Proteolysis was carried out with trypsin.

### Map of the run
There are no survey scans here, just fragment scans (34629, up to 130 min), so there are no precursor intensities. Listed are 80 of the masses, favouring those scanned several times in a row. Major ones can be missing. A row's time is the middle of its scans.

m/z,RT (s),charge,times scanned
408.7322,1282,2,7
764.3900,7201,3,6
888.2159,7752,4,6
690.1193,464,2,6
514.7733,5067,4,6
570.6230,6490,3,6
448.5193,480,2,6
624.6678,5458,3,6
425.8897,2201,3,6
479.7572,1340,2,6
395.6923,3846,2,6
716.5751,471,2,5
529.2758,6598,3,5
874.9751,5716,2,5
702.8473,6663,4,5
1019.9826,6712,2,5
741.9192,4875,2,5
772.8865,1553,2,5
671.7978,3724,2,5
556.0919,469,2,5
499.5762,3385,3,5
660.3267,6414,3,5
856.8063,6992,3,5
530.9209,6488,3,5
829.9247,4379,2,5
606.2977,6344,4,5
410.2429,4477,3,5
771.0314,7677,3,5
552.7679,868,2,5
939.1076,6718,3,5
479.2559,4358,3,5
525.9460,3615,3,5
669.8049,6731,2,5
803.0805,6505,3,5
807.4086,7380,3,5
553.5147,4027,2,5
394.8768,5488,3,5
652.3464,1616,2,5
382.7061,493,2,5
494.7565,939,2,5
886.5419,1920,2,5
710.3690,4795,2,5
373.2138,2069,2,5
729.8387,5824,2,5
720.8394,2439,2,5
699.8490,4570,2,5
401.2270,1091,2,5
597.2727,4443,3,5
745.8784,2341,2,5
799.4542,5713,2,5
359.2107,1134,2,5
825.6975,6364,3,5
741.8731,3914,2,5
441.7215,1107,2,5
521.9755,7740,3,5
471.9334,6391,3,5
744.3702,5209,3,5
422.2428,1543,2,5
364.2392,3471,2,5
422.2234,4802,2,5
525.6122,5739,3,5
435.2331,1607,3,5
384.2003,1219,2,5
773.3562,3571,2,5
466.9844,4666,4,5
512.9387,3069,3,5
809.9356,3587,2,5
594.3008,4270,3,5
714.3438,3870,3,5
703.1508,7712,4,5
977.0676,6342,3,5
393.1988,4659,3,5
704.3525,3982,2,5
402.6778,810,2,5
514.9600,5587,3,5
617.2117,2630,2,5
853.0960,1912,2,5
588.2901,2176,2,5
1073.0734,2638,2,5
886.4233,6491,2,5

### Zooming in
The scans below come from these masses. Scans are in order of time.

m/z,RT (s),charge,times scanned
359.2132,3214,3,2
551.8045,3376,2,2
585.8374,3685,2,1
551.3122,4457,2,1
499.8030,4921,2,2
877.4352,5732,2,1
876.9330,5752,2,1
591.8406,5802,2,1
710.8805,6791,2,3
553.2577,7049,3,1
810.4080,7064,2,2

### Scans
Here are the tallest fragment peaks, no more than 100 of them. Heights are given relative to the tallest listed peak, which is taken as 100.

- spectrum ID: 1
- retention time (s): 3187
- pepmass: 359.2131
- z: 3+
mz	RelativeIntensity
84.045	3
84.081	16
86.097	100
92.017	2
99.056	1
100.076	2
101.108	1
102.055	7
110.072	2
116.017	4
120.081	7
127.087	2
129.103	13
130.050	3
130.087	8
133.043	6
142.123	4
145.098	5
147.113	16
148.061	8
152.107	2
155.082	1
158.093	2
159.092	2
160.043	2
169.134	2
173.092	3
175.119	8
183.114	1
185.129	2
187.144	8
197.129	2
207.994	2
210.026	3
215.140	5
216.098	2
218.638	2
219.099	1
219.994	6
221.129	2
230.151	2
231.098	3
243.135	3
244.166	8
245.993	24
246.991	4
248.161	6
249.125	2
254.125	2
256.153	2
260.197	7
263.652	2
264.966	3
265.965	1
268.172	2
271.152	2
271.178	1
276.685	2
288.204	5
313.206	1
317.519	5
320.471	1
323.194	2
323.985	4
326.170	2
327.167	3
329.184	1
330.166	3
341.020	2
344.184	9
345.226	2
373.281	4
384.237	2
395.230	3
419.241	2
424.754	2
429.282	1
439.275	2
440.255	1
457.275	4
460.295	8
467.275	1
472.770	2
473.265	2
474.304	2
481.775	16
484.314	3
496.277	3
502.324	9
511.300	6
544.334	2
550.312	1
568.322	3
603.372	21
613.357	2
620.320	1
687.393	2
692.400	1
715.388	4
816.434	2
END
Candidate: LNRPVTFTK
How sure: 99%
Annotation: 147.11 y(1)+, 248.16 y(2)+, 395.23 y(3)+, 496.28 y(4)+, 692.40 y(6)+, 424.75 y(7)++, 481.78 y(8)++, 384.24 b(3)+, 129.10 y(1)-H2O+, 130.09 y(1)-NH3+, 230.15 y(2)-H2O+, 472.77 y(8)-H2O++, 473.27 y(8)-NH3++, 467.28 int NRPV, 84.08 imm K-NH3, 86.10 imm L/I, 101.11 imm K, 120.08 imm F

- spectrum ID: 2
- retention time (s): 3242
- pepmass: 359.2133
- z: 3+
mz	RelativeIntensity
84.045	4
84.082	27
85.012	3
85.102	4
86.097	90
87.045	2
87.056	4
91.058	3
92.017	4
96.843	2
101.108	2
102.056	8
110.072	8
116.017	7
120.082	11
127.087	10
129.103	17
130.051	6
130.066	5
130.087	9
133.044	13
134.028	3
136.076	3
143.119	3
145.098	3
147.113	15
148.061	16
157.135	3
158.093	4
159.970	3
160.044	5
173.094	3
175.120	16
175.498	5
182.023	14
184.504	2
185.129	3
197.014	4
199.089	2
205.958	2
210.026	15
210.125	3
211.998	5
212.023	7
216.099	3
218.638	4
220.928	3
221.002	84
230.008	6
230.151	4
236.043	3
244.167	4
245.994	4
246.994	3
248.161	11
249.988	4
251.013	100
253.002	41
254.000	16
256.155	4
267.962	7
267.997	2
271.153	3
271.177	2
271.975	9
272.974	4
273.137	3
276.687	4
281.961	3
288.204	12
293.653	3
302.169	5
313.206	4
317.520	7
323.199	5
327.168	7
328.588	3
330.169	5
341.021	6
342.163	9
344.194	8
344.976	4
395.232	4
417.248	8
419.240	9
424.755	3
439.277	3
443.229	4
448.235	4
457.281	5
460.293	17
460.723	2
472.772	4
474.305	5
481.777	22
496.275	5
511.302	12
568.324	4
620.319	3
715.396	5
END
Same precursor as scan 1. Recurring here: that scan's y(1)+, y(2)+, y(3)+, y(4)+, y(7)++ and y(8)++.
Candidate: LNRPVTFTK
How sure: 99%
Annotation: 147.11 y(1)+, 248.16 y(2)+, 395.23 y(3)+, 496.28 y(4)+, 424.76 y(7)++, 481.78 y(8)++, 129.10 y(1)-H2O+, 130.09 y(1)-NH3+, 230.15 y(2)-H2O+, 472.77 y(8)-H2O++, 210.13 b(2)-H2O+, 84.08 imm K-NH3, 86.10 imm L/I, 87.06 imm N, 101.11 imm K, 120.08 imm F

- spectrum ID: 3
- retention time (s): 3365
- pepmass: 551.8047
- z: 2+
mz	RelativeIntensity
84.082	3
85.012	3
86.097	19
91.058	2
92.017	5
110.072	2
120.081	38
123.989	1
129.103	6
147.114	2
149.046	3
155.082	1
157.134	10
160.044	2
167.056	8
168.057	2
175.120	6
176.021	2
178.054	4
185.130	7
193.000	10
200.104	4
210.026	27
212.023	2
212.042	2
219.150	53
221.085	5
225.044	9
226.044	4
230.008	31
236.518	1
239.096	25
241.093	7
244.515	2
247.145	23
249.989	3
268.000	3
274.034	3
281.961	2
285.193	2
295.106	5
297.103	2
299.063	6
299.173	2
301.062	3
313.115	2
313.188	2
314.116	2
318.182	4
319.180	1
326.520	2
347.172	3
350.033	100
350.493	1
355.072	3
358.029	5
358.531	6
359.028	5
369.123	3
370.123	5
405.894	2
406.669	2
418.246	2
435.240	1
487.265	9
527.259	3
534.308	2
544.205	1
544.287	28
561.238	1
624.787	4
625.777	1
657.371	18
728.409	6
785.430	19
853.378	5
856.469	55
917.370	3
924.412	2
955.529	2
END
Candidate: FVAGALGPTNR
How sure: 90%
Close rivals: FVAGAIGPTNR [10%]
Annotation (first sequence): 175.12 y(1)+, 487.27 y(4)+, 544.29 y(5)+, 657.37 y(6)+, 728.41 y(7)+, 785.43 y(8)+, 856.47 y(9)+, 955.53 y(10)+, 247.15 b(2)+, 318.18 b(3)+, 527.26 y(5)-NH3+, 219.15 a(2)+, 155.08 int GP, 157.13 int AL-CO, 185.13 int AL, 200.10 int AGA, 299.17 int VAGA, 313.19 int AGAL, 86.10 imm L/I, 120.08 imm F

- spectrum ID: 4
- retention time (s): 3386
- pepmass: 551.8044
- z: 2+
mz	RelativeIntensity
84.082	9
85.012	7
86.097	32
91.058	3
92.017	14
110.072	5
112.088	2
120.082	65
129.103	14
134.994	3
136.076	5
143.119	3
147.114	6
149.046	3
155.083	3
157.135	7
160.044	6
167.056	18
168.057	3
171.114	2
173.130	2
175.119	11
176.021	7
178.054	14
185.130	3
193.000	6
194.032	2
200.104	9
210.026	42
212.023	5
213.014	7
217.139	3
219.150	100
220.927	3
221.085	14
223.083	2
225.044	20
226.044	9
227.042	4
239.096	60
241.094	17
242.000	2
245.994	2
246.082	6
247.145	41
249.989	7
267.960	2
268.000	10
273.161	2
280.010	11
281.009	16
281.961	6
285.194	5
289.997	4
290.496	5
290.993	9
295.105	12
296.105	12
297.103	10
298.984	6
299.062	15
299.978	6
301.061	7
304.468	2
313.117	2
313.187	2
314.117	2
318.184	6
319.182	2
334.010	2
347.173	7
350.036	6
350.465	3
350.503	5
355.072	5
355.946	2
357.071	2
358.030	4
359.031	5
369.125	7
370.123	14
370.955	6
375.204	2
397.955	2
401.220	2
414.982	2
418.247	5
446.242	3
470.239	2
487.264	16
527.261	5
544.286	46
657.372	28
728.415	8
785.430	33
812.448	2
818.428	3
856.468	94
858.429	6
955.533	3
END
Same precursor as scan 3 and at about the same time. Shared peaks include scan 3's y(1)+, y(4)+, y(5)+, y(6)+, y(7)+, y(8)+, y(9)+ and y(10)+.
Candidate: FVAGALGPTNR
How sure: 90%
Close rivals: FVAGAIGPTNR [10%]
Annotation (first sequence): 175.12 y(1)+, 487.26 y(4)+, 544.29 y(5)+, 657.37 y(6)+, 728.42 y(7)+, 785.43 y(8)+, 856.47 y(9)+, 955.53 y(10)+, 247.15 b(2)+, 318.18 b(3)+, 375.20 b(4)+, 446.24 b(5)+, 470.24 y(4)-NH3+, 527.26 y(5)-NH3+, 219.15 a(2)+, 418.25 a(5)+, 143.12 int VA-CO, 155.08 int GP, 157.14 int AL-CO, 171.11 int VA, 185.13 int AL, 200.10 int AGA, 313.19 int AGAL, 86.10 imm L/I, 112.09 imm R-NH3, 120.08 imm F

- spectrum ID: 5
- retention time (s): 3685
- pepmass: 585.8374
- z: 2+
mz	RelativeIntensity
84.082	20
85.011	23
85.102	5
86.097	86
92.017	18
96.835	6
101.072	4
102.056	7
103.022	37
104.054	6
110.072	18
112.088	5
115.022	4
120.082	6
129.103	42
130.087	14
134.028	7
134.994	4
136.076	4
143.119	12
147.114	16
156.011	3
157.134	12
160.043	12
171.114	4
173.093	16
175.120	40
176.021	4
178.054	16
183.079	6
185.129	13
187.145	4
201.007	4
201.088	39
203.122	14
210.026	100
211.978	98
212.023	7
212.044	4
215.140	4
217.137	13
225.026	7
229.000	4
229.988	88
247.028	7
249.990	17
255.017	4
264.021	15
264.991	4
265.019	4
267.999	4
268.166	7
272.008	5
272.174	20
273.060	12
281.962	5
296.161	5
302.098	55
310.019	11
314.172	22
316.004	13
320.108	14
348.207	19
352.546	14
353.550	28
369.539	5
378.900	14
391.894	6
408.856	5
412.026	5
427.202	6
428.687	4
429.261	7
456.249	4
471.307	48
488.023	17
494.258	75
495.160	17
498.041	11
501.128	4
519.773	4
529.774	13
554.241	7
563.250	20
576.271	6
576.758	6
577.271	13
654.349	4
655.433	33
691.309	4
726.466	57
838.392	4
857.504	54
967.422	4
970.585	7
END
Candidate: EAIMAAIPAKR
How sure: 99%
Annotation: 175.12 y(1)+, 471.31 y(4)+, 655.43 y(6)+, 726.47 y(7)+, 857.50 y(8)+, 429.26 y(8)++, 970.59 y(9)+, 201.09 b(2)+, 314.17 b(3)+, 183.08 b(2)-H2O+, 296.16 b(3)-H2O+, 427.20 b(4)-H2O+, 102.06 a(1)+, 173.09 a(2)+, 84.08 imm K-NH3, 86.10 imm L/I, 104.05 imm M, 112.09 imm R-NH3

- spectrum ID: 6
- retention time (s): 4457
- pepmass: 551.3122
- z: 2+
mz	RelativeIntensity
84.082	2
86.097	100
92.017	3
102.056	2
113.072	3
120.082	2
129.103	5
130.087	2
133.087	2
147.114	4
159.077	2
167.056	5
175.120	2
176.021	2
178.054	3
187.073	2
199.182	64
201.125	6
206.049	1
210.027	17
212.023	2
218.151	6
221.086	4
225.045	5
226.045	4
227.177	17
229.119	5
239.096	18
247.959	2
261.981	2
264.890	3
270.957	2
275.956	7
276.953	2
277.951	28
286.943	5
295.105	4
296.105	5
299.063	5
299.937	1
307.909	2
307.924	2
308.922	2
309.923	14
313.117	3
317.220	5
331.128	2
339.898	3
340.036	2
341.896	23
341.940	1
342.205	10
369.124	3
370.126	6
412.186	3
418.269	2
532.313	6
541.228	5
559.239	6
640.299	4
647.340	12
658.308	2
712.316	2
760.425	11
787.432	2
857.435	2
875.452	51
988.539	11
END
Candidate: LLDIDNTVAK
How sure: 99%
Annotation: 147.11 y(1)+, 218.15 y(2)+, 317.22 y(3)+, 418.27 y(4)+, 532.31 y(5)+, 647.34 y(6)+, 760.43 y(7)+, 875.45 y(8)+, 988.54 y(9)+, 227.18 b(2)+, 342.21 b(3)+, 129.10 y(1)-H2O+, 130.09 y(1)-NH3+, 201.13 y(2)-NH3+, 857.44 y(8)-H2O+, 199.18 a(2)+, 229.12 int LD, 313.12 int DNT-H2O, 331.13 int DNT, 84.08 imm K-NH3, 86.10 imm L/I

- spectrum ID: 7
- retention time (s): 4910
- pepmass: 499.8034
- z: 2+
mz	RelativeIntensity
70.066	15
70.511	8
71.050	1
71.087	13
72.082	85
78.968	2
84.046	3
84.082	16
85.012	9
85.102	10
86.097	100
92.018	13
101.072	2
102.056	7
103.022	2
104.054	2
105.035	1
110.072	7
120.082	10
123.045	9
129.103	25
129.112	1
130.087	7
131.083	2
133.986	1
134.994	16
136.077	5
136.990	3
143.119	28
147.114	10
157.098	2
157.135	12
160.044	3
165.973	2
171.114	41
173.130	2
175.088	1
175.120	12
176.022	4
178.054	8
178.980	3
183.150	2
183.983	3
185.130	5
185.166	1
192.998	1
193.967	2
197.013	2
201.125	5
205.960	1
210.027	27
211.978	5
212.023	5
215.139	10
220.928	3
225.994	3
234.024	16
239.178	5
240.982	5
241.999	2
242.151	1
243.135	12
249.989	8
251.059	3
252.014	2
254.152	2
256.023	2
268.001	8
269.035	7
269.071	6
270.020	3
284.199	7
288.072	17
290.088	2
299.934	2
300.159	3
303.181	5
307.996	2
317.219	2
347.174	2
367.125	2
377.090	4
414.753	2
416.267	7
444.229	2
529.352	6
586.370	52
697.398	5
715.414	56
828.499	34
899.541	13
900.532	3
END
Candidate: VAIEGLLQR
How sure: 99%
Annotation: 175.12 y(1)+, 303.18 y(2)+, 416.27 y(3)+, 529.35 y(4)+, 586.37 y(5)+, 715.41 y(6)+, 828.50 y(7)+, 414.75 y(7)++, 899.54 y(8)+, 171.11 b(2)+, 284.20 b(3)+, 697.40 y(6)-H2O+, 143.12 a(2)+, 157.14 int AI-CO, 185.13 int AI, 215.14 int IE-CO, 242.15 int LQ, 243.14 int IE, 300.16 int IEG, 72.08 imm V, 84.05 imm E-H2O, 86.10 imm L/I, 101.07 imm Q, 102.06 imm E

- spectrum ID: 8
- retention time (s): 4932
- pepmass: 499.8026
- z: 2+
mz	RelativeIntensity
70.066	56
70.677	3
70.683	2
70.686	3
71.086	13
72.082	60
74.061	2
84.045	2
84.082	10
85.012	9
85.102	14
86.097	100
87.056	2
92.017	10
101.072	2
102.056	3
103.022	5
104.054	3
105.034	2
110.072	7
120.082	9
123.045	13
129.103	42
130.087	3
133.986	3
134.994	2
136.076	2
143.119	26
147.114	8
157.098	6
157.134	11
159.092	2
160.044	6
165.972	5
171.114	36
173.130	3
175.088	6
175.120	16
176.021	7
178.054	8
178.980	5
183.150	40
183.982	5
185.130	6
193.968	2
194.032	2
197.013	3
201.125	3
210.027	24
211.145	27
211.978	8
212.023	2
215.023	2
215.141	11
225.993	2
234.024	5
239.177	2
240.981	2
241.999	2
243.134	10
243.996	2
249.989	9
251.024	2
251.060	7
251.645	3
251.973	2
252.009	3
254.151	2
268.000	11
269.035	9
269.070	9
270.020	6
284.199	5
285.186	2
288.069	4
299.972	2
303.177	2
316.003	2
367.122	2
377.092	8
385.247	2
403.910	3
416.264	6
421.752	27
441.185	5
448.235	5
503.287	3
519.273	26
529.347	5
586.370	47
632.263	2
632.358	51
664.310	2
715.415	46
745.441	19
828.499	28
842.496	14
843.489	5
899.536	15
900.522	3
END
Same precursor as scan 7 and at about the same time. Recurring here: scan 7's y(1)+, y(2)+, y(3)+, y(4)+, y(5)+, y(6)+, y(7)+ and y(8)+.
Candidate: VAIEGLLQR
How sure: 99%
Annotation: 175.12 y(1)+, 303.18 y(2)+, 416.26 y(3)+, 529.35 y(4)+, 586.37 y(5)+, 715.42 y(6)+, 828.50 y(7)+, 899.54 y(8)+, 171.11 b(2)+, 284.20 b(3)+, 143.12 a(2)+, 72.08 imm V, 84.05 imm E-H2O, 86.10 imm L/I, 101.07 imm Q, 102.06 imm E
Likely interfering peptide: GVPLLAIC(+57.02)R, 2+, precursor 499.79. Ions: 157.10 b(2)+, 254.15 b(3)+, 448.24 y(3)+, 519.27 y(4)+, 632.36 y(5)+, 745.44 y(6)+, 842.50 y(7)+

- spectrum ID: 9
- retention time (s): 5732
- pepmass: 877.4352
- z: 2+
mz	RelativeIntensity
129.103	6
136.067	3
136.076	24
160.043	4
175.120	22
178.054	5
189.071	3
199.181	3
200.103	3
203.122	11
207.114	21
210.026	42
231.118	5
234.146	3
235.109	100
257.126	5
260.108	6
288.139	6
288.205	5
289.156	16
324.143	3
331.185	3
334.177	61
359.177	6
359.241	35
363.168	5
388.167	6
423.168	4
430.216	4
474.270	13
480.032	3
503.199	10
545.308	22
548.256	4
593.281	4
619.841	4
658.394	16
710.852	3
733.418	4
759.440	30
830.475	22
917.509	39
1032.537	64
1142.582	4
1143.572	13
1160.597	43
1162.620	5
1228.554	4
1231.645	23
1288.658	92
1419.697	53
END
Candidate: YAVMGAQDSATLADAIR isolated at M+1
How sure: 99%
Annotation: 175.12 y(1)+, 288.21 y(2)+, 359.24 y(3)+, 474.27 y(4)+, 545.31 y(5)+, 658.39 y(6)+, 759.44 y(7)+, 830.48 y(8)+, 917.51 y(9)+, 1032.54 y(10)+, 1160.60 y(11)+, 1231.65 y(12)+, 1288.66 y(13)+, 1419.70 y(14)+, 235.11 b(2)+, 334.18 b(3)+, 593.28 b(6)+, 1142.58 y(11)-H2O+, 1143.57 y(11)-NH3+, 207.11 a(2)+, 189.07 int MG, 200.10 int AQ, 203.12 int VM-CO, 231.12 int VM, 257.13 int GAQ, 260.11 int MGA, 288.14 int VMG, 359.18 int AVMG, 388.17 int MGAQ, 136.08 imm Y

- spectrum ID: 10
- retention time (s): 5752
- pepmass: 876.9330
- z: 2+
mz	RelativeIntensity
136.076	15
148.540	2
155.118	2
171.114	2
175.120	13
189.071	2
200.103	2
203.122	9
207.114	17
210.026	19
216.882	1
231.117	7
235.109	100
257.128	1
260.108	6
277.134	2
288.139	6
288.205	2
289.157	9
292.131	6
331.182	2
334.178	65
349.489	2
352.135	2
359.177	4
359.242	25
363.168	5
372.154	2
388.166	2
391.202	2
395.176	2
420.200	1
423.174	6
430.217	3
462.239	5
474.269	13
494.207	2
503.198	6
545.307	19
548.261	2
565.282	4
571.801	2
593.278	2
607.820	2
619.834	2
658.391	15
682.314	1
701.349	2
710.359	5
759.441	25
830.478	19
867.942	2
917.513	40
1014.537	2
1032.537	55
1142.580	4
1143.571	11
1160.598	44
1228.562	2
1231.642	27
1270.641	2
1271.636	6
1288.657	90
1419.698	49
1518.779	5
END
Candidate: YAVMGAQDSATLADAIR
How sure: 99%
Annotation: 175.12 y(1)+, 288.21 y(2)+, 359.24 y(3)+, 474.27 y(4)+, 545.31 y(5)+, 658.39 y(6)+, 759.44 y(7)+, 830.48 y(8)+, 917.51 y(9)+, 1032.54 y(10)+, 1160.60 y(11)+, 1231.64 y(12)+, 1288.66 y(13)+, 1419.70 y(14)+, 710.36 y(14)++, 1518.78 y(15)+, 235.11 b(2)+, 334.18 b(3)+, 593.28 b(6)+, 1142.58 y(11)-H2O+, 1143.57 y(11)-NH3+, 571.80 y(11)-H2O++, 1270.64 y(13)-H2O+, 1271.64 y(13)-NH3+, 701.35 y(14)-H2O++, 207.11 a(2)+, 565.28 a(6)+, 171.11 int AV, 189.07 int MG, 200.10 int AQ, 203.12 int VM-CO, 231.12 int VM, 260.11 int MGA, 288.14 int VMG, 359.18 int AVMG, 372.15 int GAQD, 388.17 int MGAQ, 136.08 imm Y

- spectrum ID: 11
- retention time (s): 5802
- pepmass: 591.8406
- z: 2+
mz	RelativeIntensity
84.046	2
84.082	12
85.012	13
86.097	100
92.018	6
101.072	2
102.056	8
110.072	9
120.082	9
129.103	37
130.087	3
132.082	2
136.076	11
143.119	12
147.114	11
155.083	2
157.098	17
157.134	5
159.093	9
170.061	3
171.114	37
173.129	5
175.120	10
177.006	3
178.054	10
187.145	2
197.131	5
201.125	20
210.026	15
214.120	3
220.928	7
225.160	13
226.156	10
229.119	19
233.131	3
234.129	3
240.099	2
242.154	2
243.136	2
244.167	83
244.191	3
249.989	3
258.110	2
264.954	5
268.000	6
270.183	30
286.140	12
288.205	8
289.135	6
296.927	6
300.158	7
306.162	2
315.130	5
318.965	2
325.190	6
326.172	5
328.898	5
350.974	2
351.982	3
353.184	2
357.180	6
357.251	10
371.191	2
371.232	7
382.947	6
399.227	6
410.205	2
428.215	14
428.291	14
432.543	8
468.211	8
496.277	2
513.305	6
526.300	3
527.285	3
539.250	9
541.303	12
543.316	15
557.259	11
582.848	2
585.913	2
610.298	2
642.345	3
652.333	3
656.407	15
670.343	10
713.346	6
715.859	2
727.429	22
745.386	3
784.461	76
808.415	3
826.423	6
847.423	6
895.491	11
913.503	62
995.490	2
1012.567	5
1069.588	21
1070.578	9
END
Candidate: LGVEGALDALPK
How sure: 99%
Annotation: 147.11 y(1)+, 244.17 y(2)+, 357.25 y(3)+, 428.29 y(4)+, 543.32 y(5)+, 656.41 y(6)+, 784.46 y(8)+, 913.50 y(9)+, 1012.57 y(10)+, 1069.59 y(11)+, 171.11 b(2)+, 270.18 b(3)+, 399.23 b(4)+, 527.29 b(6)+, 129.10 y(1)-H2O+, 130.09 y(1)-NH3+, 226.16 y(2)-H2O+, 895.49 y(9)-H2O+, 526.30 y(11)-H2O++, 143.12 a(2)+, 371.23 a(4)+, 157.10 int GV, 201.13 int VE-CO, 229.12 int VE, 240.10 int EGA-H2O, 258.11 int EGA, 286.14 int GVE, 300.16 int ALD, 357.18 int VEGA, 84.05 imm E-H2O, 84.08 imm K-NH3, 86.10 imm L/I, 102.06 imm E

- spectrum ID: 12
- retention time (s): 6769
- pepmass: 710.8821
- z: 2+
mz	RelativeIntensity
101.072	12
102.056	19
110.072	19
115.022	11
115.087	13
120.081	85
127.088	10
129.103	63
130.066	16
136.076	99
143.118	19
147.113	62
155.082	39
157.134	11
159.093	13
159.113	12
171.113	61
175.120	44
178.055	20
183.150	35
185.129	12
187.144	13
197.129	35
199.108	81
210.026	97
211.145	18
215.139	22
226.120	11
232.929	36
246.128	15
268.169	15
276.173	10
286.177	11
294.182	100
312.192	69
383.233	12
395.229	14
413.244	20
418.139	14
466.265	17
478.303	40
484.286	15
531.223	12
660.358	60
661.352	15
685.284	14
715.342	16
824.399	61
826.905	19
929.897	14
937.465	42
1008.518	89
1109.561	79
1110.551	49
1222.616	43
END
Candidate: TPLTALAC(+57.02)DAIFK
How sure: 99%
Annotation: 147.11 y(1)+, 294.18 y(2)+, 478.30 y(4)+, 824.40 y(7)+, 1008.52 y(9)+, 1109.56 y(10)+, 660.36 y(12)++, 199.11 b(2)+, 312.19 b(3)+, 413.24 b(4)+, 129.10 y(1)-H2O+, 276.17 y(2)-H2O+, 395.23 b(4)-H2O+, 466.27 b(5)-H2O+, 171.11 a(2)+, 157.13 int AL-CO, 183.15 int PL-CO, 185.13 int AL, 187.14 int LT-CO, 197.13 int LT-H2O, 211.15 int PL, 215.14 int LT, 286.18 int LTA, 418.14 int AC(+57.02)DA, 120.08 imm F

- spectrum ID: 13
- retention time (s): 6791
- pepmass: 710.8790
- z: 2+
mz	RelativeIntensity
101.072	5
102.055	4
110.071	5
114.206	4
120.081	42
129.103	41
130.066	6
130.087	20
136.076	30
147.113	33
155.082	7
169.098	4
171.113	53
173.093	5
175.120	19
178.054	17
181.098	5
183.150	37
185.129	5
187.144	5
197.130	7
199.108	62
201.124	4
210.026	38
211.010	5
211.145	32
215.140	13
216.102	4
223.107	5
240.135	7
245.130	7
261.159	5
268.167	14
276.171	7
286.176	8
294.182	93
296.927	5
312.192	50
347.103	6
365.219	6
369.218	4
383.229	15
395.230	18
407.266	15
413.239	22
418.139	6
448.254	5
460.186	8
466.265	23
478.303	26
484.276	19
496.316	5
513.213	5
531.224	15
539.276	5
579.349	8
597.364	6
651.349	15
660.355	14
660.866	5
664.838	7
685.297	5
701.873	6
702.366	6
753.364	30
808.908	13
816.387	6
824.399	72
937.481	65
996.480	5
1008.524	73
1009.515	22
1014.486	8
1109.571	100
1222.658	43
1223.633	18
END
The same precursor as scan 12 and at about the same time. Recurring here: scan 12's b(4)+, y(1)+, y(2)+, y(4)+, y(7)+, y(9)+, y(10)+ and y(12)++.
Candidate: TPLTALAC(+57.02)DAIFK
How sure: 99%
Annotation: 147.11 y(1)+, 294.18 y(2)+, 407.27 y(3)+, 478.30 y(4)+, 753.36 y(6)+, 824.40 y(7)+, 937.48 y(8)+, 1008.52 y(9)+, 1109.57 y(10)+, 1222.66 y(11)+, 660.36 y(12)++, 199.11 b(2)+, 312.19 b(3)+, 413.24 b(4)+, 484.28 b(5)+, 597.36 b(6)+, 1014.49 b(10)+, 129.10 y(1)-H2O+, 130.09 y(1)-NH3+, 276.17 y(2)-H2O+, 651.35 y(12)-H2O++, 181.10 b(2)-H2O+, 395.23 b(4)-H2O+, 466.27 b(5)-H2O+, 579.35 b(6)-H2O+, 996.48 b(10)-H2O+, 171.11 a(2)+, 701.87 precursor-H2O++, 702.37 precursor-NH3++, 155.08 int TA-H2O, 173.09 int TA, 183.15 int PL-CO, 185.13 int AL, 187.14 int LT-CO, 197.13 int LT-H2O, 211.15 int PL, 215.14 int LT, 261.16 int IF, 268.17 int LTA-H2O, 286.18 int LTA, 347.10 int AC(+57.02)D, 383.23 int PLTA, 418.14 int AC(+57.02)DA, 460.19 int LAC(+57.02)D, 496.32 int PLTAL, 120.08 imm F

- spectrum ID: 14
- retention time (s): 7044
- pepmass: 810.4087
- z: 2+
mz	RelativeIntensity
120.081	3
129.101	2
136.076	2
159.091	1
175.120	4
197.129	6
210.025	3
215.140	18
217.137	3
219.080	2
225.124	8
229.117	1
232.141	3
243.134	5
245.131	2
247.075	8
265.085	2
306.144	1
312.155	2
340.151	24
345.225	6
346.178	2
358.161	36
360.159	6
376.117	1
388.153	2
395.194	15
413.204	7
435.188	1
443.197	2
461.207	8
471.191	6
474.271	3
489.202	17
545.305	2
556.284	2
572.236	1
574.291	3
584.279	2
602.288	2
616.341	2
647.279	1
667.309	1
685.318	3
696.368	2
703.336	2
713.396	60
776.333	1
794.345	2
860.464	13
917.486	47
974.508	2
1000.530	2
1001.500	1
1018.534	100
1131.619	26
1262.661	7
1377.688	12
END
Candidate: EIDMITGFPAAELGR
How sure: 99%
Annotation: 175.12 y(1)+, 232.14 y(2)+, 345.23 y(3)+, 474.27 y(4)+, 545.31 y(5)+, 616.34 y(6)+, 713.40 y(7)+, 860.46 y(8)+, 917.49 y(9)+, 1018.53 y(10)+, 1131.62 y(11)+, 1262.66 y(12)+, 1377.69 y(13)+, 243.13 b(2)+, 358.16 b(3)+, 489.20 b(4)+, 602.29 b(5)+, 703.34 b(6)+, 696.37 y(7)-NH3+, 1000.53 y(10)-H2O+, 1001.50 y(10)-NH3+, 225.12 b(2)-H2O+, 340.15 b(3)-H2O+, 471.19 b(4)-H2O+, 584.28 b(5)-H2O+, 685.32 b(6)-H2O+, 215.14 a(2)+, 461.21 a(4)+, 574.29 a(5)+, 217.14 int MI-CO, 219.08 int DM-CO, 229.12 int ID, 245.13 int MI, 247.08 int DM, 306.14 int TGF, 346.18 int MIT, 360.16 int IDM, 120.08 imm F

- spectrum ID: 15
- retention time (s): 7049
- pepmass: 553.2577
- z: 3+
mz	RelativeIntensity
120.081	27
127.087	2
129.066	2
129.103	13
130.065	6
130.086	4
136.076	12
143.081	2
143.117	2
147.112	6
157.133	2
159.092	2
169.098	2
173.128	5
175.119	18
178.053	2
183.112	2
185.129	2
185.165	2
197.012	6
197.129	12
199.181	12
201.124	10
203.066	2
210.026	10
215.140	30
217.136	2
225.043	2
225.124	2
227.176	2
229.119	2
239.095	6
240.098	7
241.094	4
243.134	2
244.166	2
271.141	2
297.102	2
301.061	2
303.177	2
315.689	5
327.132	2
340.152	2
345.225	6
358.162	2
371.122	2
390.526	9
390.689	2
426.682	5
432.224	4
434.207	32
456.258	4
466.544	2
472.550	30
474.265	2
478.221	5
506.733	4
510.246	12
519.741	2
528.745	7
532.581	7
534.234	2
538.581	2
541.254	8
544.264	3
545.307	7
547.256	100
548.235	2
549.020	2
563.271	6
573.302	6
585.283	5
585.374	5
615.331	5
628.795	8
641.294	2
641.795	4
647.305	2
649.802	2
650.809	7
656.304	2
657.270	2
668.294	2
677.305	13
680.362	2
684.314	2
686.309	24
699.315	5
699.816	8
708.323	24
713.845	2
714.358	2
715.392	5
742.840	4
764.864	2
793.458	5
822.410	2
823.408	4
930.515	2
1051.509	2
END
Candidate: none found

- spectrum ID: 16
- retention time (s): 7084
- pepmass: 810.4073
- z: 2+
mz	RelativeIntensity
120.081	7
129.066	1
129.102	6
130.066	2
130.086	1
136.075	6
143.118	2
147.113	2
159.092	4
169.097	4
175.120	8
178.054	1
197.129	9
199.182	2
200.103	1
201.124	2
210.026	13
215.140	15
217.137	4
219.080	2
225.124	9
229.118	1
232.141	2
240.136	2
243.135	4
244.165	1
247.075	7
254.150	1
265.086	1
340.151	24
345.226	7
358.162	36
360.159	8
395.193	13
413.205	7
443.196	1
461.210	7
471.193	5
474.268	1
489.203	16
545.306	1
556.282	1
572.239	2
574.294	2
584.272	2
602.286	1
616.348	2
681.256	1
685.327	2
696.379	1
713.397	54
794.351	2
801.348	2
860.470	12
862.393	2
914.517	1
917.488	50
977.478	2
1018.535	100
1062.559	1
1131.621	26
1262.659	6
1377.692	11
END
Same precursor as scan 14. Shared peaks include scan 14's y(6)+, y(7)+, y(8)+, y(9)+, y(10)+, y(11)+, y(12)+ and y(13)+.
Candidate: EIDMITGFPAAELGR
How sure: 99%
Annotation: 175.12 y(1)+, 232.14 y(2)+, 345.23 y(3)+, 474.27 y(4)+, 545.31 y(5)+, 616.35 y(6)+, 713.40 y(7)+, 860.47 y(8)+, 917.49 y(9)+, 1018.54 y(10)+, 1131.62 y(11)+, 1262.66 y(12)+, 1377.69 y(13)+, 243.14 b(2)+, 358.16 b(3)+, 489.20 b(4)+, 602.29 b(5)+, 225.12 b(2)-H2O+, 340.15 b(3)-H2O+, 471.19 b(4)-H2O+, 584.27 b(5)-H2O+, 685.33 b(6)-H2O+, 215.14 a(2)+, 461.21 a(4)+, 574.29 a(5)+, 169.10 int PA, 201.12 int ID-CO, 219.08 int DM-CO, 229.12 int ID, 240.14 int PAA, 247.08 int DM, 360.16 int IDM, 120.08 imm F

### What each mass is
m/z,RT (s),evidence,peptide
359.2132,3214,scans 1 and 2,LNRPVTFTK
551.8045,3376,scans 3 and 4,FVAGALGPTNR
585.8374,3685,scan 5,EAIMAAIPAKR
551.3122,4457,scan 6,LLDIDNTVAK
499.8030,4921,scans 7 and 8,VAIEGLLQR
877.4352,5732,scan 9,YAVMGAQDSATLADAIR isolated at M+1
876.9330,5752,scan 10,YAVMGAQDSATLADAIR
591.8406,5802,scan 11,LGVEGALDALPK
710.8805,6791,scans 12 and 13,TPLTALAC(+57.02)DAIFK
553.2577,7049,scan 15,unassigned
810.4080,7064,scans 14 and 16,EIDMITGFPAAELGR